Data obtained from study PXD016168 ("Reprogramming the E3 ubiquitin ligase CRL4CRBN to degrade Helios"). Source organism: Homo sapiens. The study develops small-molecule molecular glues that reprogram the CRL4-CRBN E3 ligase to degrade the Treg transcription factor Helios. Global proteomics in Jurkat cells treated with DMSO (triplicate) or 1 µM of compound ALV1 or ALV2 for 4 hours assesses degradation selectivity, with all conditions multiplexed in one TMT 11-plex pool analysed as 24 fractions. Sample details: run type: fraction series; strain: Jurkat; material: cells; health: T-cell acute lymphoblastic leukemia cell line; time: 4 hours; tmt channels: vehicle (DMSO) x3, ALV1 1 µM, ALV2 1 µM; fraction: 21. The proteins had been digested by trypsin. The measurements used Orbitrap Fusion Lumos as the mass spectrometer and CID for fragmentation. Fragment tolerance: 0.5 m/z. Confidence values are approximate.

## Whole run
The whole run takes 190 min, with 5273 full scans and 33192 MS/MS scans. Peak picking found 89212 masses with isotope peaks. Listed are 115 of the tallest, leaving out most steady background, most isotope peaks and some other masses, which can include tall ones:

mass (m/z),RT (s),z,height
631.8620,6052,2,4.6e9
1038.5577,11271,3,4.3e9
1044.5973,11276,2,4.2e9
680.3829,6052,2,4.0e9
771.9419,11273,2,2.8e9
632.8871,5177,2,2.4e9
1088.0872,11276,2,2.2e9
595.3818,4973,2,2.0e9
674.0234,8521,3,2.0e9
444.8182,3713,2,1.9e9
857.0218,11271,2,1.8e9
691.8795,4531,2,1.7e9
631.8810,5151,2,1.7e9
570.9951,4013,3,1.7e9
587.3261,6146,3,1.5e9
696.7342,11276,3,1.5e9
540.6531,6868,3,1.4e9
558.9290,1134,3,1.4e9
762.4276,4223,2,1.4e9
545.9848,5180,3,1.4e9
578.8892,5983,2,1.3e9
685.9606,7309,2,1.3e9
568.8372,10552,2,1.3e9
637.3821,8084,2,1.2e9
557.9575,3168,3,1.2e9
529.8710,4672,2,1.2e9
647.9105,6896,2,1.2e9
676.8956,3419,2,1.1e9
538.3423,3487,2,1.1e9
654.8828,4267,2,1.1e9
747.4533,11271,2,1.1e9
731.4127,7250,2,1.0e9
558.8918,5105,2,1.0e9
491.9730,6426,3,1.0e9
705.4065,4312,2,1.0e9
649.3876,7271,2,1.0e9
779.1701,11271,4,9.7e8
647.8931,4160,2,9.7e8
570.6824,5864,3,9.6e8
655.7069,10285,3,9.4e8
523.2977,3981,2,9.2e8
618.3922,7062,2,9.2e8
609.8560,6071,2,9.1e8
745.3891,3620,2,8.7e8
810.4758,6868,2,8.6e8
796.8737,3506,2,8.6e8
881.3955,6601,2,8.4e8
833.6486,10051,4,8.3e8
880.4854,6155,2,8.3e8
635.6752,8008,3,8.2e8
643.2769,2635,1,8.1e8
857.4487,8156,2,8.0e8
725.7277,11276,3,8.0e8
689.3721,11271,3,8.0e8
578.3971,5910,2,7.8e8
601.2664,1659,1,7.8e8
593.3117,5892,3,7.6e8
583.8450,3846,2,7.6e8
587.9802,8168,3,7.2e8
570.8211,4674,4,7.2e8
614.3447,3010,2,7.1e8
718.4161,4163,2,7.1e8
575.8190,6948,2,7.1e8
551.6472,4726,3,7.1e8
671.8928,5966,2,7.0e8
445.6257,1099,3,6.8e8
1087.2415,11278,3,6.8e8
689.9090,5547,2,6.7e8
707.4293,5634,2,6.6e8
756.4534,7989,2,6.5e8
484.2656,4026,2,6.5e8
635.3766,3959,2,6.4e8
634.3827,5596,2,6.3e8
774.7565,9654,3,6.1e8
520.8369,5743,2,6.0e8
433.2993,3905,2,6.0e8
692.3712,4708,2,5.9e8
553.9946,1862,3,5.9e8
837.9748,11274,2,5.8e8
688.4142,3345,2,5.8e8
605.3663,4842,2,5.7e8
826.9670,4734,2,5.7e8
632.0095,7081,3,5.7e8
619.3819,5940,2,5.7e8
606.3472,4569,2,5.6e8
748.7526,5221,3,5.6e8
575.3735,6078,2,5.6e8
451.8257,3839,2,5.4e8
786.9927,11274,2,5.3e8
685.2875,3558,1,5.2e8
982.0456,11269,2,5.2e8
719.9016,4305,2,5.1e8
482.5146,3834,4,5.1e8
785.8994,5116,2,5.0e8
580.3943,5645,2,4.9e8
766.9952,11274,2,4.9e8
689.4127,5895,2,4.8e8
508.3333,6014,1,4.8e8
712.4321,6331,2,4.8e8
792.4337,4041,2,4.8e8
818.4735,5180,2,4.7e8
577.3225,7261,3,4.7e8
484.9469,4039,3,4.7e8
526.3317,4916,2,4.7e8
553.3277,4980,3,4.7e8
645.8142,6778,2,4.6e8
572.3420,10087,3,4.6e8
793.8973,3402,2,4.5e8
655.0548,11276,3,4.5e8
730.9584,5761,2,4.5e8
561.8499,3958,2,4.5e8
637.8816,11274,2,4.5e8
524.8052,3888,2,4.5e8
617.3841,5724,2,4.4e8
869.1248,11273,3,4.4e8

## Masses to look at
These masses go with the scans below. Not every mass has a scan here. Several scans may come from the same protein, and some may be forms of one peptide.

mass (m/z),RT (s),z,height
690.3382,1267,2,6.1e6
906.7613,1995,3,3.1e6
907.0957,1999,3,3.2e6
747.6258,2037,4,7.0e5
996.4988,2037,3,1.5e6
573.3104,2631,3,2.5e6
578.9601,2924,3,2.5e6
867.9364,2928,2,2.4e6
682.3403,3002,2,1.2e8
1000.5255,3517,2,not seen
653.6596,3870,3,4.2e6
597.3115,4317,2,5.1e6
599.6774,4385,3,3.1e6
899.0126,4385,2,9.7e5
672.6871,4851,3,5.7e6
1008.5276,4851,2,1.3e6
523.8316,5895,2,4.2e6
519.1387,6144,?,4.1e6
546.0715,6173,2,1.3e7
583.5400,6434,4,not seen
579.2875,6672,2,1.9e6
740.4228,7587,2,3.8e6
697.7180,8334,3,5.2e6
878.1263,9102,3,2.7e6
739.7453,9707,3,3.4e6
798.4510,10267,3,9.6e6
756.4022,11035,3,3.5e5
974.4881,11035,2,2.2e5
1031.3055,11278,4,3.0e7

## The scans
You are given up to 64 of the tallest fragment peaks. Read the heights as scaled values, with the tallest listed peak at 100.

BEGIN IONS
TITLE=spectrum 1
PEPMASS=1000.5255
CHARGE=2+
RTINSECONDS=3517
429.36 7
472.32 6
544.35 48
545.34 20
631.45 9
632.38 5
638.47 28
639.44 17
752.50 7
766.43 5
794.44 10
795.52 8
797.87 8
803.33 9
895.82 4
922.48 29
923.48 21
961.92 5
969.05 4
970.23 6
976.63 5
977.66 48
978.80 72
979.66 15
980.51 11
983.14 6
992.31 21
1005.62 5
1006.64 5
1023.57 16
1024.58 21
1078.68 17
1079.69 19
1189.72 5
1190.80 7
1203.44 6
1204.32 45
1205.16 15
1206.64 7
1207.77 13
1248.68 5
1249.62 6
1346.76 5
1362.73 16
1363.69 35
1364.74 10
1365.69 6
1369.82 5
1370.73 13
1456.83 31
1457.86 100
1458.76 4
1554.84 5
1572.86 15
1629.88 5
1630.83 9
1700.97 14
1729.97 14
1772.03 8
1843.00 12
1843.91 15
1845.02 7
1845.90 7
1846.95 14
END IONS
Fragment assignments: 638.47 -> y6, 752.50 -> y7 +N, 977.66 -> y9 +PQ, 1078.68 -> y10 +T, 1206.64 -> y11 +Q, 1369.82 -> y12 +Y, 1456.83 -> y13 +S, 429.36 -> b2 +[TMT6plex]-AQ, 544.35 -> b3 +D, 631.45 -> b4 +S, 794.44 -> b5 +Y, 922.48 -> b6 +Q, 1023.57 -> b7 +T, 1248.68 -> b9 +PQ, 1362.73 -> b10 +N, 1629.88 -> b13 +PGI, 1189.72 -> y11-NH3, 1554.84 -> y14-NH3, 1005.62 -> b7-H2O, 766.43 -> a5, 1700.97 -> a14, 545.34 -> b3 M+1, 632.38 -> b4 M+1, 923.48 -> b6 M+1
Suggested sequence: [TMT6plex]-AQDSYQTPQNPGIVPR, confident

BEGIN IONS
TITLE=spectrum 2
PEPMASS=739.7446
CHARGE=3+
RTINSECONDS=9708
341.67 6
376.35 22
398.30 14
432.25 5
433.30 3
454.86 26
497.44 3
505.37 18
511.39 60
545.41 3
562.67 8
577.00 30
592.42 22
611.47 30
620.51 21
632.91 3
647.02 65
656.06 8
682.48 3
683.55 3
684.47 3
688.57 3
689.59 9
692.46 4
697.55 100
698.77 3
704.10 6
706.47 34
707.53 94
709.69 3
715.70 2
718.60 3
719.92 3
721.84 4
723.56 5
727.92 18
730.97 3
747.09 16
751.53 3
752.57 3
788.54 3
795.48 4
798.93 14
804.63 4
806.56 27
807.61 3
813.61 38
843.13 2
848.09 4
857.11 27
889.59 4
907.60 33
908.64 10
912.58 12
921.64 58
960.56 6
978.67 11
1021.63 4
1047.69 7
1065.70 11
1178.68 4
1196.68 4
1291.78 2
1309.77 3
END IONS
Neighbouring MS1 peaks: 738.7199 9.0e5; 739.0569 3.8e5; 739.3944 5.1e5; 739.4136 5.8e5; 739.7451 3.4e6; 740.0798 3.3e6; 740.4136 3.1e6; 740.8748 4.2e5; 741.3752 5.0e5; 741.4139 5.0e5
Fragment assignments: 376.35 -> y1 +K[TMT6plex], 505.37 -> y2 +E, 592.42 -> y3 +S, 707.53 -> y4 +D, 806.56 -> y5 +V, 907.60 -> y6 +T, 978.67 -> y7 +A, 1065.70 -> y8 +S, 1196.68 -> y9 +M, 1309.77 -> y10 +L, 432.25 -> b2 +[TMT6plex]-SD, 545.41 -> b3 +L, 682.48 -> b4 +H, 795.48 -> b5 +L, 398.30 -> b5^2, 1021.63 -> b7 +IL, 511.39 -> b7^2, 577.00 -> b8^2 +M, 620.51 -> b9^2 +S, 706.47 -> b11^2 +AT, 813.61 -> b13^2 +VD, 857.11 -> b14^2 +S, 921.64 -> b15^2 +E, 788.54 -> y5-H2O, 889.59 -> y6-H2O, 960.56 -> y7-H2O, 1047.69 -> y8-H2O, 1178.68 -> y9-H2O, 1291.78 -> y10-H2O, 611.47 -> b9-H2O^2, 697.55 -> b11-H2O^2, 747.09 -> b12-H2O^2, 848.09 -> b14-H2O^2, 912.58 -> b15-H2O^2, 807.61 -> y5 M+1
Suggested sequence: [TMT6plex]-SDLHLILMSATVDSEK[TMT6plex], confident

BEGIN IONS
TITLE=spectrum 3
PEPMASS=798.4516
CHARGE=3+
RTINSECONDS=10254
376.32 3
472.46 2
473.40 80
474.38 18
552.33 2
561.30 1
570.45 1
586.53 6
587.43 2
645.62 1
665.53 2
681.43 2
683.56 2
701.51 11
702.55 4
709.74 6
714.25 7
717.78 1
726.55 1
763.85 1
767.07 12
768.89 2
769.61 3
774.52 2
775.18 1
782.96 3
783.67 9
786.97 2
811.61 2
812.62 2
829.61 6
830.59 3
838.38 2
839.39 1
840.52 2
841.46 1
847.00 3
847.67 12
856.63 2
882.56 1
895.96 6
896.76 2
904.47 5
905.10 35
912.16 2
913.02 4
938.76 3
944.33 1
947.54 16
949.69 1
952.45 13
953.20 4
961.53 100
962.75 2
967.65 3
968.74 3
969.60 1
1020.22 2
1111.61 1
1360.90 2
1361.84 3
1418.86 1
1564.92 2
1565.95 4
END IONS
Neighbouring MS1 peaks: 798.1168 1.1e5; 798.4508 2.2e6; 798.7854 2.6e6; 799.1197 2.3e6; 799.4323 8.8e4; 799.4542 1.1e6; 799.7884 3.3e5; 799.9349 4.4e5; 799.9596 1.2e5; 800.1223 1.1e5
Fragment assignments: 376.32 -> y1 +K[TMT6plex], 473.40 -> y2 +P, 586.53 -> y3 +I, 701.51 -> y4 +D, 829.61 -> y5 +Q, 714.25 -> y11^2, 967.65 -> b9, 1360.90 -> b13, 709.74 -> b14^2 +G, 904.47 -> b17^2 +FQD, 812.62 -> y5-NH3, 1565.95 -> y13-NH3, 952.45 -> b18-H2O^2 or b18-NH3^2, 474.38 -> y2 M+1, 587.43 -> y3 M+1, 702.55 -> y4 M+1, 830.59 -> y5 M+1
Suggested sequence: EILTLLQGVHQGAGFQDIPK[TMT6plex], confident

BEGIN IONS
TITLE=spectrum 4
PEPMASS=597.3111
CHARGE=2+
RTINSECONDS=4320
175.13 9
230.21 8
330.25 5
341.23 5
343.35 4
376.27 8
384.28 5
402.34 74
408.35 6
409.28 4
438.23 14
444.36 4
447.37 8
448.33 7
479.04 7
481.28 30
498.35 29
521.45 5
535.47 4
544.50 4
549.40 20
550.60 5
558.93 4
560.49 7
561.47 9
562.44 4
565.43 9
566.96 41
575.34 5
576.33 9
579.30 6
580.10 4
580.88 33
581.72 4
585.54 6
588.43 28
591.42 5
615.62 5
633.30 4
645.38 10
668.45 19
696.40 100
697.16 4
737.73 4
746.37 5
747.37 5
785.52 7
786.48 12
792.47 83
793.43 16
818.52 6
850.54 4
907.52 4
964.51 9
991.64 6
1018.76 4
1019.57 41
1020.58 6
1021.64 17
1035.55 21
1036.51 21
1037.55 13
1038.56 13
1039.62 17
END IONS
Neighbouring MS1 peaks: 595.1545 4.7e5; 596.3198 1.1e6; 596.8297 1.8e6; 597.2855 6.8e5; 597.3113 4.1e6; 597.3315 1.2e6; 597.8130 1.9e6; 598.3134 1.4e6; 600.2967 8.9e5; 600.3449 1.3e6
Fragment assignments: 175.13 -> y1 +R, 498.35 -> y4 +PPE, 645.38 -> y5 +F, 792.47 -> y6 +F, 907.52 -> y7 +D, 402.34 -> b2 +[TMT6plex]-GD, 549.40 -> b3 +F, 696.40 -> b4 +F, 1019.57 -> b7 +PPE, 481.28 -> y4-NH3, 521.45 -> a3, 668.45 -> a4, 588.43 -> precursor-H2O^2, 1020.58 -> b7 M+1
Suggested sequence: [TMT6plex]-GDFFPPER, confident

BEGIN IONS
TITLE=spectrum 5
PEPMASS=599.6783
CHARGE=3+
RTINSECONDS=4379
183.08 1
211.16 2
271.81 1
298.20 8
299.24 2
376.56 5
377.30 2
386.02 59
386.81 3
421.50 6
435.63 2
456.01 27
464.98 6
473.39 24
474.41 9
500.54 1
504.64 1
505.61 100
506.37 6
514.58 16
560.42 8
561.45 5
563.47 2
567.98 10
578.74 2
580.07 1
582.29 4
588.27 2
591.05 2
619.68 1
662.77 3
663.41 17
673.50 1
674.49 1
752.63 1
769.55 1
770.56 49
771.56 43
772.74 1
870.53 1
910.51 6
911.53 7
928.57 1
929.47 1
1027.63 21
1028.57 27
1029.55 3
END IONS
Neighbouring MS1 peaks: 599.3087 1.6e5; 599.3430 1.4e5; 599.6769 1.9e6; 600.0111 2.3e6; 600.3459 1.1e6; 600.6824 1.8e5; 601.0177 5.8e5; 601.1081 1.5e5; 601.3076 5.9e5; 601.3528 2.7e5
Fragment assignments: 473.39 -> y2 +PK[TMT6plex], 560.42 -> y3 +S, 770.56 -> y5 +PL, 435.63 -> y6^2 +V, 421.50 -> b6^2, 464.98 -> b7^2 +S, 910.51 -> b7-H2O, 911.53 -> b7-NH3, 456.01 -> b7-H2O^2, 386.02 -> y5^2 or b5^2, 505.61 -> b8-H2O^2 or y8-H2O^2, 514.58 -> y8^2 or b8^2, 1027.63 -> b8 or y8, 474.41 -> y2 M+1
Suggested sequence: [TMT6plex]-EPGEQASVPLSPK[TMT6plex], confident

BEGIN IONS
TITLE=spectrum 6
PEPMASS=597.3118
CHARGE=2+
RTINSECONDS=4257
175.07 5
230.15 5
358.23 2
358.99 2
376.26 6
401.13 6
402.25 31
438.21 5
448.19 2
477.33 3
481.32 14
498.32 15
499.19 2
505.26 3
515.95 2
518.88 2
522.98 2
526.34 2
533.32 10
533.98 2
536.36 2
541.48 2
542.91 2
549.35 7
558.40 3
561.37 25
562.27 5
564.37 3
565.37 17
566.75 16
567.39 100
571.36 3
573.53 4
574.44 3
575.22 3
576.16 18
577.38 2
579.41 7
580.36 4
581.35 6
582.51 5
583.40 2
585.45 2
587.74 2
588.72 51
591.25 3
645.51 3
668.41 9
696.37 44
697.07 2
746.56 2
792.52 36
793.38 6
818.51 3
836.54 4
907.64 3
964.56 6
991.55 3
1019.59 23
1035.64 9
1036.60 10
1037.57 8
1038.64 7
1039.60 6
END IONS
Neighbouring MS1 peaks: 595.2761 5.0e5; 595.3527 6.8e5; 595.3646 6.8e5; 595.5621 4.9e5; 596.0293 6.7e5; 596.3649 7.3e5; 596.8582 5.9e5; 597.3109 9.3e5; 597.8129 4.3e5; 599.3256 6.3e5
The same precursor as scan 4. Shared peaks include that scan's b2, b3, b4, b7, y1, y4, y5 and y6.
Fragment assignments: 175.07 -> y1 +R, 498.32 -> y4 +PPE, 645.51 -> y5 +F, 792.52 -> y6 +F, 402.25 -> b2 +[TMT6plex]-GD, 549.35 -> b3 +F, 696.37 -> b4 +F, 1019.59 -> b7 +PPE, 481.32 -> y4-NH3, 668.41 -> a4, 991.55 -> a7, 588.72 -> precursor-H2O^2, 499.19 -> y4 M+1
Suggested sequence: [TMT6plex]-GDFFPPER, confident

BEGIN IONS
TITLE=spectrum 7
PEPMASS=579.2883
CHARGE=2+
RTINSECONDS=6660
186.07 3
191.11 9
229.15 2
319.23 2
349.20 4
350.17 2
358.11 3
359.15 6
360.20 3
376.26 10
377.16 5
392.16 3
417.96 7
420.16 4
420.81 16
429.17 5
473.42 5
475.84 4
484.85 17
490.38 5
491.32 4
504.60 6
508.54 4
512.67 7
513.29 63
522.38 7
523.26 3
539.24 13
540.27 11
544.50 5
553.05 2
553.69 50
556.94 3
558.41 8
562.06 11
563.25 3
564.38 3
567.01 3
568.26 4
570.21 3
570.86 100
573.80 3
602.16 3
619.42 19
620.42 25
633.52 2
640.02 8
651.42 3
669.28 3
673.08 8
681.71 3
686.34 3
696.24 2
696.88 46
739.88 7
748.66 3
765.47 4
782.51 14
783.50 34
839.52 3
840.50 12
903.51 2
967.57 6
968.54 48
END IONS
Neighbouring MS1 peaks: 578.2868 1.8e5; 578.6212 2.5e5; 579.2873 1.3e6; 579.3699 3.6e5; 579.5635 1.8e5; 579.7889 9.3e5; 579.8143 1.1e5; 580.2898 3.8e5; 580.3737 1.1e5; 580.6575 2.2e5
Fragment assignments: 191.11 -> y2 +GD, 319.23 -> y3 +Q, 376.26 -> y4 +G, 539.24 -> y5 +Y, 490.38 -> b2 +[TMT6plex]-LF, 619.42 -> b3 +E, 782.51 -> b4 +Y, 839.52 -> b5 +G, 967.57 -> b6 +Q, 358.11 -> y4-H2O, 359.15 -> y4-NH3
Suggested sequence: [TMT6plex]-LFEYGQGD, confident

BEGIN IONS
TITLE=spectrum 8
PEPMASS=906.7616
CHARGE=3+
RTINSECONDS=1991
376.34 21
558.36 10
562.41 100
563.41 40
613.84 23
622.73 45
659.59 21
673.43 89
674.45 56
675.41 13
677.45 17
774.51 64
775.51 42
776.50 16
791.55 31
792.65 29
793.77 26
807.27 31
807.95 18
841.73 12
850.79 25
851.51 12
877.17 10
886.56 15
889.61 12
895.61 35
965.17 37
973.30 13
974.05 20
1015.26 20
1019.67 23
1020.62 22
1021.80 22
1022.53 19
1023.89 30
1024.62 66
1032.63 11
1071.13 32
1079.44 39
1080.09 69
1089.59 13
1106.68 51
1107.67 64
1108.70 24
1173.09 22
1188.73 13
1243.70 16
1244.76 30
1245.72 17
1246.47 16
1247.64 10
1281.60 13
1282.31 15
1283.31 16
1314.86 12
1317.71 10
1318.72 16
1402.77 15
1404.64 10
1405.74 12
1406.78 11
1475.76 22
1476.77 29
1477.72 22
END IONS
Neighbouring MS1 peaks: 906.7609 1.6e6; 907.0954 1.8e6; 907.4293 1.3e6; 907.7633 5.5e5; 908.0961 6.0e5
Fragment assignments: 376.34 -> y1 +K[TMT6plex], 562.41 -> y3 +GE, 677.45 -> y4 +D, 791.55 -> y5 +N, 1019.67 -> y7 +DL, 1106.68 -> y8 +S, 1243.70 -> y9 +H, 1314.86 -> y10 +A, 973.30 -> y16^2, 1023.89 -> y17^2 +T, 558.36 -> b3 +[TMT6plex]-DNV, 673.43 -> b4 +D, 774.51 -> b5 +T, 1317.71 -> b10, 659.59 -> b10^2, 1404.64 -> b11 +S, 1475.76 -> b12 +A, 807.27 -> b13^2 +H, 850.79 -> b14^2 +S, 1079.44 -> b18^2, 1107.67 -> b19^2 +G, 886.56 -> y6-H2O, 1089.59 -> y8-NH3, 563.41 -> y3 M+1
Suggested sequence: [TMT6plex]-DNVDTPC[Carbamidomethyl]SQASAHSDLNDGEK[TMT6plex], confident

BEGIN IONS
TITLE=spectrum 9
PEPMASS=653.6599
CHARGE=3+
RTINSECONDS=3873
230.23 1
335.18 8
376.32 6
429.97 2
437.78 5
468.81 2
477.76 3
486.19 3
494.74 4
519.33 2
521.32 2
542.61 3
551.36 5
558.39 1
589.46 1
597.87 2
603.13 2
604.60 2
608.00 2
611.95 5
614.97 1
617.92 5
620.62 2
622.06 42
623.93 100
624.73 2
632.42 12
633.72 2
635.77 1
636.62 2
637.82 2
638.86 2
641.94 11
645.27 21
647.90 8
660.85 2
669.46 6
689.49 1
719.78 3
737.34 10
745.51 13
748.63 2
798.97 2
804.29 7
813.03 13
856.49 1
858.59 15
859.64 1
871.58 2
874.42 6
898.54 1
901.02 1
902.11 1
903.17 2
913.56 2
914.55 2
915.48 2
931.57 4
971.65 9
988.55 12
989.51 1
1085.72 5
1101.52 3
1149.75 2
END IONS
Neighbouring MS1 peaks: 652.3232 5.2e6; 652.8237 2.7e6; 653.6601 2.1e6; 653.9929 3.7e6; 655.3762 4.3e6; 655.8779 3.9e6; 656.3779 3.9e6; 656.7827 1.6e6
Fragment assignments: 335.18 -> y2 +C[Carbamidomethyl]R, 521.32 -> y4 +GE, 737.34 -> y6 +DT, 874.42 -> y7 +H, 437.78 -> y7^2, 988.55 -> y8 +N, 494.74 -> y8^2, 1101.52 -> y9 +I, 551.36 -> y9^2, 632.42 -> b3 +[TMT6plex]-EC[Carbamidomethyl]I, 745.51 -> b4 +L, 858.59 -> b5 +I, 971.65 -> b6 +I, 1085.72 -> b7 +N, 611.95 -> b8^2 +H, 669.46 -> b9^2 +D, 813.03 -> b12^2 +TGE, 647.90 -> precursor-H2O^3, 859.64 -> b5 M+1, 989.51 -> y8 M+1
Suggested sequence: [TMT6plex]-EC[Carbamidomethyl]ILIINHDTGEC[Carbamidomethyl]R, confident

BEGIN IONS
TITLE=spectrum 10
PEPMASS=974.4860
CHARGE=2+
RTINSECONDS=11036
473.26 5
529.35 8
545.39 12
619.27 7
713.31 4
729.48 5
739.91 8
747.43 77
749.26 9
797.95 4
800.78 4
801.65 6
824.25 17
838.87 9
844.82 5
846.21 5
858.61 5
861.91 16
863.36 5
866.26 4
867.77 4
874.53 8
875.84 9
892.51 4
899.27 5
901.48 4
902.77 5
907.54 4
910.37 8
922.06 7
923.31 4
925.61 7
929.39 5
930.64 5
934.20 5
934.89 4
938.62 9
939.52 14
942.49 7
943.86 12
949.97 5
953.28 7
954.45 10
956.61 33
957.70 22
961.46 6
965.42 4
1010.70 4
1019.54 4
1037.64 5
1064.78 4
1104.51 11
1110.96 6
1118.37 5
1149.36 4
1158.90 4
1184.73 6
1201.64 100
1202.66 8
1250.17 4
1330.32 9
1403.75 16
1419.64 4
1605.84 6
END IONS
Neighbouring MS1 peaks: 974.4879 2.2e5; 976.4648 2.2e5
Fragment assignments: 529.35 -> y4, 1201.64 -> y9, 1403.75 -> y11 +SD, 1605.84 -> y13 +SD, 545.39 -> b3 +[TMT6plex]-LSD, 747.43 -> b5 +SD, 1419.64 -> b10, 729.48 -> b5-H2O, 1104.51 -> b8 or y8, 1202.66 -> y9 M+1
Suggested sequence: [TMT6plex]-LSDSDPEMWELLQR, tentative

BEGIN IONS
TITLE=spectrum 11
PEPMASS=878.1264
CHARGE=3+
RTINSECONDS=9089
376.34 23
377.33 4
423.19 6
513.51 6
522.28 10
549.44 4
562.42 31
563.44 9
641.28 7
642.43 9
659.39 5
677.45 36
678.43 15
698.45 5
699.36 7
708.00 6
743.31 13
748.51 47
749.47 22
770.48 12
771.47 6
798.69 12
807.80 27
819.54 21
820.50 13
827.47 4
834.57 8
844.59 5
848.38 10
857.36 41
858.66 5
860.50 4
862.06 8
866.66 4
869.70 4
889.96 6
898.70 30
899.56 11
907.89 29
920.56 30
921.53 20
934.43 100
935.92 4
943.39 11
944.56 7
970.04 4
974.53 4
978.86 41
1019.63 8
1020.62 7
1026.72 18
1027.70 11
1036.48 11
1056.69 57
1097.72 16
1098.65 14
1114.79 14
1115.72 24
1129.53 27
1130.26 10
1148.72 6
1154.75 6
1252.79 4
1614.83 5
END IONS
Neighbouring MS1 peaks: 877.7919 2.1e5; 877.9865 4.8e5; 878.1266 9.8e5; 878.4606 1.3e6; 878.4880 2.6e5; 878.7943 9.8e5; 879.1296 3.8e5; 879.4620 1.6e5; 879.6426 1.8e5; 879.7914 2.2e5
Fragment assignments: 376.34 -> y1 +K[TMT6plex], 562.42 -> y2 +W, 677.45 -> y3 +D, 748.51 -> y4 +A, 819.54 -> y5 +A, 920.56 -> y6 +T, 1019.63 -> y7 +V, 1148.72 -> y8 +E, 513.51 -> b3 +[TMT6plex]-GIL, 642.43 -> b4 +E, 699.36 -> b5 +G, 770.48 -> b6 +A, 827.47 -> b7 +G, 1026.72 -> b10 +AGA, 1097.72 -> b11 +A, 1154.75 -> b12 +G, 743.31 -> b16^2, 807.80 -> b17^2 +E, 857.36 -> b18^2 +V, 907.89 -> b19^2 +T, 943.39 -> b20^2 +A, 978.86 -> b21^2 +A, 1036.48 -> b22^2 +D, 1129.53 -> b23^2 +W, 698.45 -> b15-H2O^2, 798.69 -> b17-H2O^2, 934.43 -> b20-H2O^2, 898.70 -> b19-H2O^2 or b8, 377.33 -> y1 M+1, 563.44 -> y2 M+1, 678.43 -> y3 M+1, 749.47 -> y4 M+1, 771.47 -> b6 M+1, 820.50 -> y5 M+1, 921.53 -> y6 M+1, 1027.70 -> b10 M+1
Suggested sequence: [TMT6plex]-GILEGAGAGAAGGSDAEVTAADWK[TMT6plex], confident

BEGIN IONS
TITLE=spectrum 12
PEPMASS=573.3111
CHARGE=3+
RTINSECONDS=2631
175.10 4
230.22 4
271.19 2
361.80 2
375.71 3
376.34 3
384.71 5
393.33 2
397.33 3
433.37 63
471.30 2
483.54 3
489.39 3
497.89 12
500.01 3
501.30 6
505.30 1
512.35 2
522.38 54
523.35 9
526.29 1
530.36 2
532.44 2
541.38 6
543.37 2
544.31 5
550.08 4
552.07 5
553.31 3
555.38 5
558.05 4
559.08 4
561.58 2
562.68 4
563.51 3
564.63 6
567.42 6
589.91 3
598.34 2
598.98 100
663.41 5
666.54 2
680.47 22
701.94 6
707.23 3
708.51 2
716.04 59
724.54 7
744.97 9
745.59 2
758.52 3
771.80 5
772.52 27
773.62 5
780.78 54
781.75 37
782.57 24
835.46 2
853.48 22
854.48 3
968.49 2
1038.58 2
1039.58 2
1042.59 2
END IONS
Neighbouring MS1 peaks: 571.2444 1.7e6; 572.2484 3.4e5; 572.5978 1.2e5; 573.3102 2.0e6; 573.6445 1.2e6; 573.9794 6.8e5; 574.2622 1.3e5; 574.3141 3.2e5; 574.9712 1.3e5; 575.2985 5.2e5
Fragment assignments: 175.10 -> y1 +R, 522.38 -> y4 +YAL, 724.54 -> y6 +SD, 853.48 -> y7 +E, 968.49 -> y8 +D, 663.41 -> y9^2 +K[TMT6plex], 393.33 -> b1 +[TMT6plex]-Y, 433.37 -> b3^2 +K[TMT6plex]D, 497.89 -> b4^2 +E, 541.38 -> b5^2 +S, 598.98 -> b6^2 +D, 680.47 -> b7^2 +Y, 716.04 -> b8^2 +A, 772.52 -> b9^2 +L, 523.35 -> y4 M+1, 854.48 -> y7 M+1
Suggested sequence: [TMT6plex]-YK[TMT6plex]DESDYALR, confident

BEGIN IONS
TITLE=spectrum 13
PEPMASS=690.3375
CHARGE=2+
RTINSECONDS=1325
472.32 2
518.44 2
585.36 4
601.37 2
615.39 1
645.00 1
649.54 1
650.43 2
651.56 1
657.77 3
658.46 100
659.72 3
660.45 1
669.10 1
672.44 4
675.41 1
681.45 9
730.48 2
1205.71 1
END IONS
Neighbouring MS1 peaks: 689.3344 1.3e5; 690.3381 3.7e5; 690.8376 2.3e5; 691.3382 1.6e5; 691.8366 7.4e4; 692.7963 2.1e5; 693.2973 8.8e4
Fragment assignments: 730.48 -> b4, 1205.71 -> b9, 681.45 -> precursor-H2O^2
Suggested sequence: [TMT6plex]-ELEEAM[Oxidation]AGER, fairly confident

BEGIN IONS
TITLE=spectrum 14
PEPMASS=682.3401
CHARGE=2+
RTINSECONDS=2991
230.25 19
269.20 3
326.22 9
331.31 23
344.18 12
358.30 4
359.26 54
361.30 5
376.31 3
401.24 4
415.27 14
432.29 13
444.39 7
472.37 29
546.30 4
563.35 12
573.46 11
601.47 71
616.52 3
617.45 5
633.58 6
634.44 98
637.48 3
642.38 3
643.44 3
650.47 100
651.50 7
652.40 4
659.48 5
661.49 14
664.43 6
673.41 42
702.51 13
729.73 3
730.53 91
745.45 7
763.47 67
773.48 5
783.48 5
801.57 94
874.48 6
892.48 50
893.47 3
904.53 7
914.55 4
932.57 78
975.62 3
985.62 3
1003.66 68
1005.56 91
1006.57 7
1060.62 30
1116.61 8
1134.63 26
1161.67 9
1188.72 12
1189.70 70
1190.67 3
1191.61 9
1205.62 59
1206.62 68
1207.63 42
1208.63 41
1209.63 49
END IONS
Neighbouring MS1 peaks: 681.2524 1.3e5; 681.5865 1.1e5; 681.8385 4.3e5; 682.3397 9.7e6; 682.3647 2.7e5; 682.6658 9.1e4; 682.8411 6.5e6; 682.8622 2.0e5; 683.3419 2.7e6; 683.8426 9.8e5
Fragment assignments: 361.30 -> y3 +GER, 432.29 -> y4 +A, 563.35 -> y5 +M, 634.44 -> y6 +A, 763.47 -> y7 +E, 892.48 -> y8 +E, 1005.56 -> y9 +L, 359.26 -> b1 +[TMT6plex]-E, 472.37 -> b2 +L, 601.47 -> b3 +E, 730.53 -> b4 +E, 801.57 -> b5 +A, 932.57 -> b6 +M, 1003.66 -> b7 +A, 1060.62 -> b8 +G, 1189.70 -> b9 +E, 344.18 -> y3-NH3, 415.27 -> y4-NH3, 546.30 -> y5-NH3, 616.52 -> y6-H2O, 617.45 -> y6-NH3, 745.45 -> y7-H2O, 874.48 -> y8-H2O, 783.48 -> b5-H2O, 914.55 -> b6-H2O, 985.62 -> b7-H2O, 331.31 -> a1, 444.39 -> a2, 573.46 -> a3, 702.51 -> a4, 773.48 -> a5, 904.53 -> a6, 975.62 -> a7, 1161.67 -> a9, 673.41 -> precursor-H2O^2, 893.47 -> y8 M+1, 1006.57 -> y9 M+1, 1190.67 -> b9 M+1
Suggested sequence: [TMT6plex]-ELEEAMAGER, confident

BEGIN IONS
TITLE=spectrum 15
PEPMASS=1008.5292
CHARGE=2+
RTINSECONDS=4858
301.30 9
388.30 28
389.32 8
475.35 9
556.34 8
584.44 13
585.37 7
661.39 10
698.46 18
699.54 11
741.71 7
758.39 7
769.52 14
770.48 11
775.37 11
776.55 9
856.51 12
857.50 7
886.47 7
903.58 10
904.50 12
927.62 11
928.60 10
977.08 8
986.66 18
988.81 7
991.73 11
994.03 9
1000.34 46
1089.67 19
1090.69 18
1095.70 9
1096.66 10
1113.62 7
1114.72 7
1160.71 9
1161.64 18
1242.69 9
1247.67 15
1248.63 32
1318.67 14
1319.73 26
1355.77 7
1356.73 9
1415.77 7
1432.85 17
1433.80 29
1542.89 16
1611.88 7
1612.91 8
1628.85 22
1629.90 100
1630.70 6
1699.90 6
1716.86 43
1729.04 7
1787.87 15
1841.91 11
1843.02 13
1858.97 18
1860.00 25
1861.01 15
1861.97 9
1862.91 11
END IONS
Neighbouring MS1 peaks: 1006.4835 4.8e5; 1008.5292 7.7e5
Fragment assignments: 475.35 -> y4, 661.39 -> y5 +W, 775.37 -> y6 +N, 903.58 -> y7 +Q, 1089.67 -> y9 +SV, 1160.71 -> y10 +A, 1247.67 -> y11 +S, 1318.67 -> y12 +A, 1432.85 -> y13 +N, 301.30 -> b1 +[TMT6plex]-A, 584.44 -> b4 +SPV, 698.46 -> b5 +N, 769.52 -> b6 +A, 856.51 -> b7 +S, 927.62 -> b8 +A, 1113.62 -> b10 +SV, 1355.77 -> b12 +QN, 1841.91 -> b16, 758.39 -> y6-NH3, 886.47 -> y7-NH3, 1415.77 -> y13-NH3, 1095.70 -> b10-H2O, 1096.66 -> b10-NH3, 556.34 -> a4, 1699.90 -> a15, 388.30 -> y3 or b2, 1628.85 -> y15 or b14, 857.50 -> b7 M+1, 1843.02 -> b16 M+1
Suggested sequence: [TMT6plex]-ASPVNASASVQNWSVNR, confident

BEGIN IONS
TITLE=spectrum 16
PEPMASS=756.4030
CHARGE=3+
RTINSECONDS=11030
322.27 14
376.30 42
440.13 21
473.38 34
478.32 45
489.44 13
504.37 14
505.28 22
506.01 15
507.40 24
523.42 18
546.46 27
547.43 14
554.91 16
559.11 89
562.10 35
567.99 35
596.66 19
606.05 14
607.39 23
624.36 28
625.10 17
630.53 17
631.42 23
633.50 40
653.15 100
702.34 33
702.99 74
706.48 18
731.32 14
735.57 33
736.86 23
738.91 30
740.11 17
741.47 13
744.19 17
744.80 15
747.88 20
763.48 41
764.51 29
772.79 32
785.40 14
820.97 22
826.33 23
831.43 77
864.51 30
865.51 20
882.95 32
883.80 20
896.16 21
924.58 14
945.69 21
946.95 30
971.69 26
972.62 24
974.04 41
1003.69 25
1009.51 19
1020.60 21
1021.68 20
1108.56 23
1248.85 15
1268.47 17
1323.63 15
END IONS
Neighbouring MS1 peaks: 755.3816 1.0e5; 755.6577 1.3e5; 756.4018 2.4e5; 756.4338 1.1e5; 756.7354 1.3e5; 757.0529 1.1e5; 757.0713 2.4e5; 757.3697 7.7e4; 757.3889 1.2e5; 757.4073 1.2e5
Fragment assignments: 322.27 -> y2 +FR, 607.39 -> y5 +EGV, 706.48 -> y6 +V, 763.48 -> y7 +G, 864.51 -> y8 +T, 1020.60 -> y10 +GV, 624.36 -> b9^2, 653.15 -> b10^2 +G, 702.34 -> b11^2 +V, 772.79 -> b13-H2O^2, 478.32 -> y4 or b2, 831.43 -> y16^2 or b14^2, 865.51 -> y8 M+1
Suggested sequence: [TMT6plex]-M[Oxidation]TQNIETALGVTGVEGVFR, confident

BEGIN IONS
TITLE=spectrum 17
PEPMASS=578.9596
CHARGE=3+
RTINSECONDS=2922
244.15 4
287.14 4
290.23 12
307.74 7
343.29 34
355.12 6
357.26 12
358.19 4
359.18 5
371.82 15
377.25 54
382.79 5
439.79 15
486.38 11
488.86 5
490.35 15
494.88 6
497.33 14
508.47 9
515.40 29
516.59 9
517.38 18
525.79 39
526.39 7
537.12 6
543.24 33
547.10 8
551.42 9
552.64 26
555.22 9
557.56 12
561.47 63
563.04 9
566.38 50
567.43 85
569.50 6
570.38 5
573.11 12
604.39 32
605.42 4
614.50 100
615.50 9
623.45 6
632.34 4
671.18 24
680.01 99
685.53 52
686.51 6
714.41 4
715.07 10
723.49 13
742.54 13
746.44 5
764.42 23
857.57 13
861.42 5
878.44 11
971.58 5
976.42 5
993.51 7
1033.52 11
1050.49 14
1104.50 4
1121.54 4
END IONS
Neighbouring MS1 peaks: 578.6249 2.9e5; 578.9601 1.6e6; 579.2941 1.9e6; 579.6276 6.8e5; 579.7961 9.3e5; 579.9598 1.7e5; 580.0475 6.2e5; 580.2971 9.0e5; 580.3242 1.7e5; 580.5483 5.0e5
Fragment assignments: 290.23 -> y2 +DR, 377.25 -> y3 +S, 490.35 -> y4 +L, 604.39 -> y5 +N, 764.42 -> y6 +C[Carbamidomethyl], 382.79 -> y6^2, 878.44 -> y7 +N, 439.79 -> y7^2, 993.51 -> y8 +D, 1050.49 -> y9 +G, 525.79 -> y9^2, 1121.54 -> y10 +A, 561.47 -> y10^2, 515.40 -> b3 +[TMT6plex]-TAL, 614.50 -> b4 +V, 685.53 -> b5 +A, 343.29 -> b5^2, 742.54 -> b6 +G, 371.82 -> b6^2, 857.57 -> b7 +D, 971.58 -> b8 +N, 486.38 -> b8^2, 566.38 -> b9^2 +C[Carbamidomethyl], 623.45 -> b10^2 +N, 680.01 -> b11^2 +L, 723.49 -> b12^2 +S, 359.18 -> y3-H2O, 746.44 -> y6-H2O, 861.42 -> y7-NH3, 976.42 -> y8-NH3, 1033.52 -> y9-NH3, 1104.50 -> y10-NH3, 557.56 -> b9-H2O^2, 671.18 -> b11-H2O^2, 497.33 -> y8^2 or b3-H2O, 573.11 -> precursor-H2O^3, 516.59 -> b3 M+1, 605.42 -> y5 M+1, 615.50 -> b4 M+1, 686.51 -> b5 M+1
Suggested sequence: [TMT6plex]-TALVAGDNC[Carbamidomethyl]NLSDR, confident

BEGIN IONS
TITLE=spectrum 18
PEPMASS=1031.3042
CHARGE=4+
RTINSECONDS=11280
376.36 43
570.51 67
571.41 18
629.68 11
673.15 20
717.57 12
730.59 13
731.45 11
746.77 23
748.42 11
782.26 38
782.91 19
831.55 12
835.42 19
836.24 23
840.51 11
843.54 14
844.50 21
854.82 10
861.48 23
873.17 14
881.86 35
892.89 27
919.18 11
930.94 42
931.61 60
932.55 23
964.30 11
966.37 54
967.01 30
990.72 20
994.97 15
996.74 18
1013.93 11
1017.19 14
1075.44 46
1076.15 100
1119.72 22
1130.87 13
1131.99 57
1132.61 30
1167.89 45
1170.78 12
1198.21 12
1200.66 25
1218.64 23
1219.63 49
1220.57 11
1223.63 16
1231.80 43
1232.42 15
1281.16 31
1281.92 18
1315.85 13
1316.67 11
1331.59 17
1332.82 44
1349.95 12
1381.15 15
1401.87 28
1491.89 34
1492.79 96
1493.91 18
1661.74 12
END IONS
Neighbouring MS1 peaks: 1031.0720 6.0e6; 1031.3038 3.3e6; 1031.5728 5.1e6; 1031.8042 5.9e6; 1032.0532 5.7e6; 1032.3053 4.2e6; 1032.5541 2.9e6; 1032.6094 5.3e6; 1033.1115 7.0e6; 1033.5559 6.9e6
Fragment assignments: 376.36 -> y1 +K[TMT6plex], 840.51 -> y5, 996.74 -> y6 +R, 835.42 -> y12^2, 966.37 -> y14^2 +FN, 1075.44 -> y16^2 +SM, 1131.99 -> y17^2 +I, 1281.16 -> y20^2 +VQA, 1381.15 -> y22^2 +EA, 1491.89 -> b12, 1661.74 -> b14 +AV, 930.94 -> b16^2 +QA
Suggested sequence: [TMT6plex]-GIGTVTFEQSIEAVQAISMFNGQLLFDRPMHVK[TMT6plex], fairly confident

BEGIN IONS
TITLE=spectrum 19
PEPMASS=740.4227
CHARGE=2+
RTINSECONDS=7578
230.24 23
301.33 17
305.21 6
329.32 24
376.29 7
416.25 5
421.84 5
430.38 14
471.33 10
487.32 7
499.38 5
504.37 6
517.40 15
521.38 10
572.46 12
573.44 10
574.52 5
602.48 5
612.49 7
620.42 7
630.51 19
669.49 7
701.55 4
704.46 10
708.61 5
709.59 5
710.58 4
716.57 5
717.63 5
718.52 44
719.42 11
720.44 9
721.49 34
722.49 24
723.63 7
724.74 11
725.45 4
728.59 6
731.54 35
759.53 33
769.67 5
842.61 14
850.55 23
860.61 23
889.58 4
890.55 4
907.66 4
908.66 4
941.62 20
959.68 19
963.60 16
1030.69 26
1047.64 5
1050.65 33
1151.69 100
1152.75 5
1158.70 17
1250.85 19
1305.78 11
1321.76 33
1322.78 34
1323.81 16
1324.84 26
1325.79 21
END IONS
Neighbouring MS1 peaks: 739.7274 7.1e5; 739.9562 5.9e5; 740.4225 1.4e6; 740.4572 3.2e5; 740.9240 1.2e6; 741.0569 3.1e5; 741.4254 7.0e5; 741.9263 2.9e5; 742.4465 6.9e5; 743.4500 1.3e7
Fragment assignments: 521.38 -> y4, 620.42 -> y5 +V, 721.49 -> y6 +T, 850.55 -> y7 +E, 963.60 -> y8 +L, 1050.65 -> y9 +S, 1151.69 -> y10 +T, 329.32 -> b1 +[TMT6plex]-V, 430.38 -> b2 +T, 517.40 -> b3 +S, 630.51 -> b4 +L, 759.53 -> b5 +E, 860.61 -> b6 +T, 959.68 -> b7 +V, 1030.69 -> b8 +A, 1158.70 -> b9 +Q, 1305.78 -> b10 +F, 305.21 -> y2-NH3, 504.37 -> y4-NH3, 704.46 -> y6-NH3, 499.38 -> b3-H2O, 612.49 -> b4-H2O, 842.61 -> b6-H2O, 941.62 -> b7-H2O, 301.33 -> a1, 602.48 -> a4, 731.54 -> precursor-H2O^2, 1152.75 -> y10 M+1
Suggested sequence: [TMT6plex]-VTSLETVAQFR, confident

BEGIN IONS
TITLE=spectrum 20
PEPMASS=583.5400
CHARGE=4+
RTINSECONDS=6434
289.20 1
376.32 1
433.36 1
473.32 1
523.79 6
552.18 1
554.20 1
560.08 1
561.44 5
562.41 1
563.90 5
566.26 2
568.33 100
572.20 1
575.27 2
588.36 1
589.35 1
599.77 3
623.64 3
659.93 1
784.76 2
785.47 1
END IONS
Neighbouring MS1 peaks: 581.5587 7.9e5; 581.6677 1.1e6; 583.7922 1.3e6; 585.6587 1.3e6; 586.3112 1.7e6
Fragment assignments: no assignments
Suggested sequence: unassigned

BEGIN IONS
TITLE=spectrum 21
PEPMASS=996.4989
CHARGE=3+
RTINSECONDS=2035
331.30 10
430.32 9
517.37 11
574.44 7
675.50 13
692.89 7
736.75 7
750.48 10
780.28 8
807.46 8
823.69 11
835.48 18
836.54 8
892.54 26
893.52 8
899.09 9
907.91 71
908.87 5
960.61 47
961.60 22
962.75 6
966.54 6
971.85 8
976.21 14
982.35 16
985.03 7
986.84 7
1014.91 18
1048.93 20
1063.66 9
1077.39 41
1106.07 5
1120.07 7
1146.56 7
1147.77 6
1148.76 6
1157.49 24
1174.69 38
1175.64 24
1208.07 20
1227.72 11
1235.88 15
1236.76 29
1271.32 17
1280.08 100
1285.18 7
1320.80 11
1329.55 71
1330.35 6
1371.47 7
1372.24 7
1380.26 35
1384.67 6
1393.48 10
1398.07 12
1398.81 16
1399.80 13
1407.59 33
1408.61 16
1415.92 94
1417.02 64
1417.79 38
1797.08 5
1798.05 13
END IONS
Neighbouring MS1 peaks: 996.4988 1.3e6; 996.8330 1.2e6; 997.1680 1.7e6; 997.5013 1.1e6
Fragment assignments: 750.48 -> y8, 960.61 -> y10 +PI, 1384.67 -> y15, 692.89 -> y15^2, 736.75 -> y16^2 +S, 780.28 -> y17^2 +S, 823.69 -> y18^2 +S, 971.85 -> y21^2 +QPA, 1048.93 -> y23^2 +PG, 1077.39 -> y24^2 +G, 1208.07 -> y26^2 +TC[Carbamidomethyl], 1280.08 -> y28^2 +SG, 1329.55 -> y29^2 +V, 331.30 -> b1 +[TMT6plex]-T, 430.32 -> b2 +V, 517.37 -> b3 +S, 574.44 -> b4 +G, 675.50 -> b5 +T, 835.48 -> b6 +C[Carbamidomethyl], 892.54 -> b7 +G, 1174.69 -> b10 +PGQ, 1014.91 -> b20^2, 1407.59 -> b29^2, 807.46 -> a6, 907.91 -> b18^2 or y20^2, 1157.49 -> y25^2 or b10-NH3, 836.54 -> b6 M+1, 893.52 -> b7 M+1, 1175.64 -> b10 M+1
Suggested sequence: [TMT6plex]-TVSGTC[Carbamidomethyl]GPGQPASSSGGPGRPISGSVSSAR, confident

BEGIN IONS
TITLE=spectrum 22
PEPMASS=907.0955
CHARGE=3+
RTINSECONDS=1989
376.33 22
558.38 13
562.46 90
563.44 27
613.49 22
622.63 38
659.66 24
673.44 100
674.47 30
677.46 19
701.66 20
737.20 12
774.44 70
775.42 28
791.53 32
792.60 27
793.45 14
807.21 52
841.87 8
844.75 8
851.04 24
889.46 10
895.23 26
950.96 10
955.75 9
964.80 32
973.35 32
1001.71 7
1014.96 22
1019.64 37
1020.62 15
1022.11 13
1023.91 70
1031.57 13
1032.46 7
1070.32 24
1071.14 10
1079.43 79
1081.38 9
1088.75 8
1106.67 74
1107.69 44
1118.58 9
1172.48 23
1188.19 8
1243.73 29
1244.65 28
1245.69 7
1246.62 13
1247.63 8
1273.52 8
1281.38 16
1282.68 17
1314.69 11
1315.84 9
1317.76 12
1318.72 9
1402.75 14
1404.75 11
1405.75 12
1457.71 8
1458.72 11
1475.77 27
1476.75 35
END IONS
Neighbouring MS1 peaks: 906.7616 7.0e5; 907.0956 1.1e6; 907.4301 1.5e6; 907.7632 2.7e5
Relative to scan 8, this peptide measures about 1.00 Da heavier. The peaks in common include that scan's y4, y5, y7, y8, y9, y10, y16^2 and y17^2.
Fragment assignments: 376.33 -> y1 +K[TMT6plex], 562.46 -> y3 +GE, 677.46 -> y4 +D, 791.53 -> y5 +N, 1019.64 -> y7 +DL, 1106.67 -> y8 +S, 1243.73 -> y9 +H, 622.63 -> y9^2, 1314.69 -> y10 +A, 701.66 -> y11^2 +S, 737.20 -> y12^2 +A, 973.35 -> y16^2, 1023.91 -> y17^2 +T, 1188.19 -> y20^2 +NVD, 558.38 -> b3 +[TMT6plex]-DNV, 673.44 -> b4 +D, 774.44 -> b5 +T, 1031.57 -> b7 +PC[Carbamidomethyl], 1118.58 -> b8 +S, 1405.75 -> b11 +Q[Deamidated]AS, 1476.75 -> b12 +A, 807.21 -> b13^2 +H, 851.04 -> b14^2 +S, 1022.11 -> b17^2 +DLN, 1079.43 -> b18^2 +D, 1172.48 -> b20^2 +GE, 1001.71 -> y7-H2O, 1088.75 -> y8-H2O, 1458.72 -> b12-H2O, 841.87 -> b14-H2O^2, 964.80 -> b16^2 or y16-H2O^2, 563.44 -> y3 M+1, 674.47 -> b4 M+1, 775.42 -> b5 M+1, 1020.62 -> y7 M+1, 1032.46 -> b7 M+1, 1107.69 -> y8 M+1, 1244.65 -> y9 M+1, 1315.84 -> y10 M+1
Suggested sequence: [TMT6plex]-DNVDTPC[Carbamidomethyl]SQ[Deamidated]ASAHSDLNDGEK[TMT6plex], tentative; or [TMT6plex]-DNVDTPC[Carbamidomethyl]SQASAHSDLN[Deamidated]DGEK[TMT6plex], doubtful; or [TMT6plex]-DNVDTPC[Carbamidomethyl]SQASAHSDLNDGEK[TMT6plex] as its M+1 isotope, doubtful
Deamidation and a 13C precursor both add about 1 Da.

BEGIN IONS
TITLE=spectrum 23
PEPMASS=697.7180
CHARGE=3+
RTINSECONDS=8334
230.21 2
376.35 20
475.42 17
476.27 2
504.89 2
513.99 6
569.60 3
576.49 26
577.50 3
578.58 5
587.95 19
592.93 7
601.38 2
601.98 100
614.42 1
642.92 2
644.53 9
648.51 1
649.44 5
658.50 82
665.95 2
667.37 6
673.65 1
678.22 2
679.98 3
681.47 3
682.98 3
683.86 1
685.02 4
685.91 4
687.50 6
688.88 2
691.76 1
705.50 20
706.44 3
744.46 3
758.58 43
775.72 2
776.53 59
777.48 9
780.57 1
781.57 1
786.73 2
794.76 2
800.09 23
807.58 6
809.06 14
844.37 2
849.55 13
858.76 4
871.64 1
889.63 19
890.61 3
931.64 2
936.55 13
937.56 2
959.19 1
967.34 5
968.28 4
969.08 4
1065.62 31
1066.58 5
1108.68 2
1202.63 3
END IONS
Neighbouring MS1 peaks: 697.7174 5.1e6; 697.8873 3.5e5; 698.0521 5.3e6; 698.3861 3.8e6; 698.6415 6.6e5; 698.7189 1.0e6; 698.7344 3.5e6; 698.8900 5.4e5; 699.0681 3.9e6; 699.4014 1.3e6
Fragment assignments: 376.35 -> y1 +K[TMT6plex], 475.42 -> y2 +V, 576.49 -> y3 +T, 705.50 -> y4 +E, 776.53 -> y5 +A, 889.63 -> y6 +L, 513.99 -> y7^2 +H, 578.58 -> y8^2 +E, 807.58 -> b5, 936.55 -> b6 +E, 1065.62 -> b7 +E, 1202.63 -> b8 +H, 601.98 -> b8^2, 658.50 -> b9^2 +L, 758.58 -> b11^2 +AE, 809.06 -> b12^2 +T, 858.76 -> b13^2 +V, 687.50 -> y4-H2O, 592.93 -> b8-H2O^2, 649.44 -> b9-H2O^2, 685.02 -> b10-H2O^2, 800.09 -> b12-H2O^2, 849.55 -> b13-H2O^2, 476.27 -> y2 M+1, 577.50 -> y3 M+1, 706.44 -> y4 M+1, 777.48 -> y5 M+1, 890.61 -> y6 M+1, 937.56 -> b6 M+1, 1066.58 -> b7 M+1
Suggested sequence: [TMT6plex]-LFTSEEEHLAETVK[TMT6plex], confident

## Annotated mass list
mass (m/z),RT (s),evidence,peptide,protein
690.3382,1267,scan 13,[TMT6plex]-ELEEAM[Oxidation]AGER,LMNB2
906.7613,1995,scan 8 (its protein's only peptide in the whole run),[TMT6plex]-DNVDTPC[Carbamidomethyl]SQASAHSDLNDGEK[TMT6plex],KMT2C (rests on one peptide)
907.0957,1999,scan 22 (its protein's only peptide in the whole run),[TMT6plex]-DNVDTPC[Carbamidomethyl]SQ[Deamidated]ASAHSDLNDGEK[TMT6plex] (uncertain),KMT2C (rests on one peptide)
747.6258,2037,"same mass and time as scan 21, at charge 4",[TMT6plex]-TVSGTC[Carbamidomethyl]GPGQPASSSGGPGRPISGSVSSAR,SPTY2D1
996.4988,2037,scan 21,[TMT6plex]-TVSGTC[Carbamidomethyl]GPGQPASSSGGPGRPISGSVSSAR,SPTY2D1
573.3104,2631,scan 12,[TMT6plex]-YK[TMT6plex]DESDYALR,SPTY2D1
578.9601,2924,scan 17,[TMT6plex]-TALVAGDNC[Carbamidomethyl]NLSDR,USP42
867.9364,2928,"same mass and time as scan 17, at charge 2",[TMT6plex]-TALVAGDNC[Carbamidomethyl]NLSDR,USP42
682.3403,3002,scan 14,[TMT6plex]-ELEEAMAGER,LMNB2
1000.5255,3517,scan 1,[TMT6plex]-AQDSYQTPQNPGIVPR,SMG1
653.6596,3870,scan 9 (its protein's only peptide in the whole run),[TMT6plex]-EC[Carbamidomethyl]ILIINHDTGEC[Carbamidomethyl]R,EAF2 (rests on one peptide)
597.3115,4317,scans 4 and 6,[TMT6plex]-GDFFPPER,HNRNPM
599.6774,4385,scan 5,[TMT6plex]-EPGEQASVPLSPK[TMT6plex],HTT
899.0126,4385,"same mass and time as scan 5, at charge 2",[TMT6plex]-EPGEQASVPLSPK[TMT6plex],HTT
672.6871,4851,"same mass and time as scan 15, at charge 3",[TMT6plex]-ASPVNASASVQNWSVNR,USP42
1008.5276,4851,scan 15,[TMT6plex]-ASPVNASASVQNWSVNR,USP42
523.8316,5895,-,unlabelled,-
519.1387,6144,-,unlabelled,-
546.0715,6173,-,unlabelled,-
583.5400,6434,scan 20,unlabelled,-
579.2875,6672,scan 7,[TMT6plex]-LFEYGQGD,a variant or close relative of USP42
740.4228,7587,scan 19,[TMT6plex]-VTSLETVAQFR,USP42
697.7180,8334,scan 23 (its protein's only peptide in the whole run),[TMT6plex]-LFTSEEEHLAETVK[TMT6plex],ZBTB40 (rests on one peptide)
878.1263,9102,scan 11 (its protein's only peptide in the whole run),[TMT6plex]-GILEGAGAGAAGGSDAEVTAADWK[TMT6plex],TANGO6 (rests on one peptide)
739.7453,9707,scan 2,[TMT6plex]-SDLHLILMSATVDSEK[TMT6plex],DHX29
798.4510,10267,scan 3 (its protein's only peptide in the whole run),EILTLLQGVHQGAGFQDIPK[TMT6plex],TSN (rests on one peptide)
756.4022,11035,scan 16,[TMT6plex]-M[Oxidation]TQNIETALGVTGVEGVFR,SMG1
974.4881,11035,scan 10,[TMT6plex]-LSDSDPEMWELLQR (uncertain),"SHMT2, if the peptide is right"
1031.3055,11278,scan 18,[TMT6plex]-GIGTVTFEQSIEAVQAISMFNGQLLFDRPMHVK[TMT6plex],HNRNPM

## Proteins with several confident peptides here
- Scans 1 and 16: 2 peptides of Serine/threonine-protein kinase SMG1 (SMG1, Q96Q15). These scans cover residues 2233-2248 and 2375-2393 of its 3661 residues.
- Scans 4, 6 and 18: 2 peptides of Heterogeneous nuclear ribonucleoprotein M (HNRNPM, P52272). These scans cover residues 245-277 and 286-293 of its 730 residues.
- Scans 7, 15, 17 and 19: 4 peptides of Ubiquitin carboxyl-terminal hydrolase 42 (USP42, Q9H9J4) or of its close relatives.
- Scans 12 and 21: 2 peptides of Protein SPT2 homolog (SPTY2D1, Q68D10). These scans cover residues 428-457 and 630-639 of its 685 residues.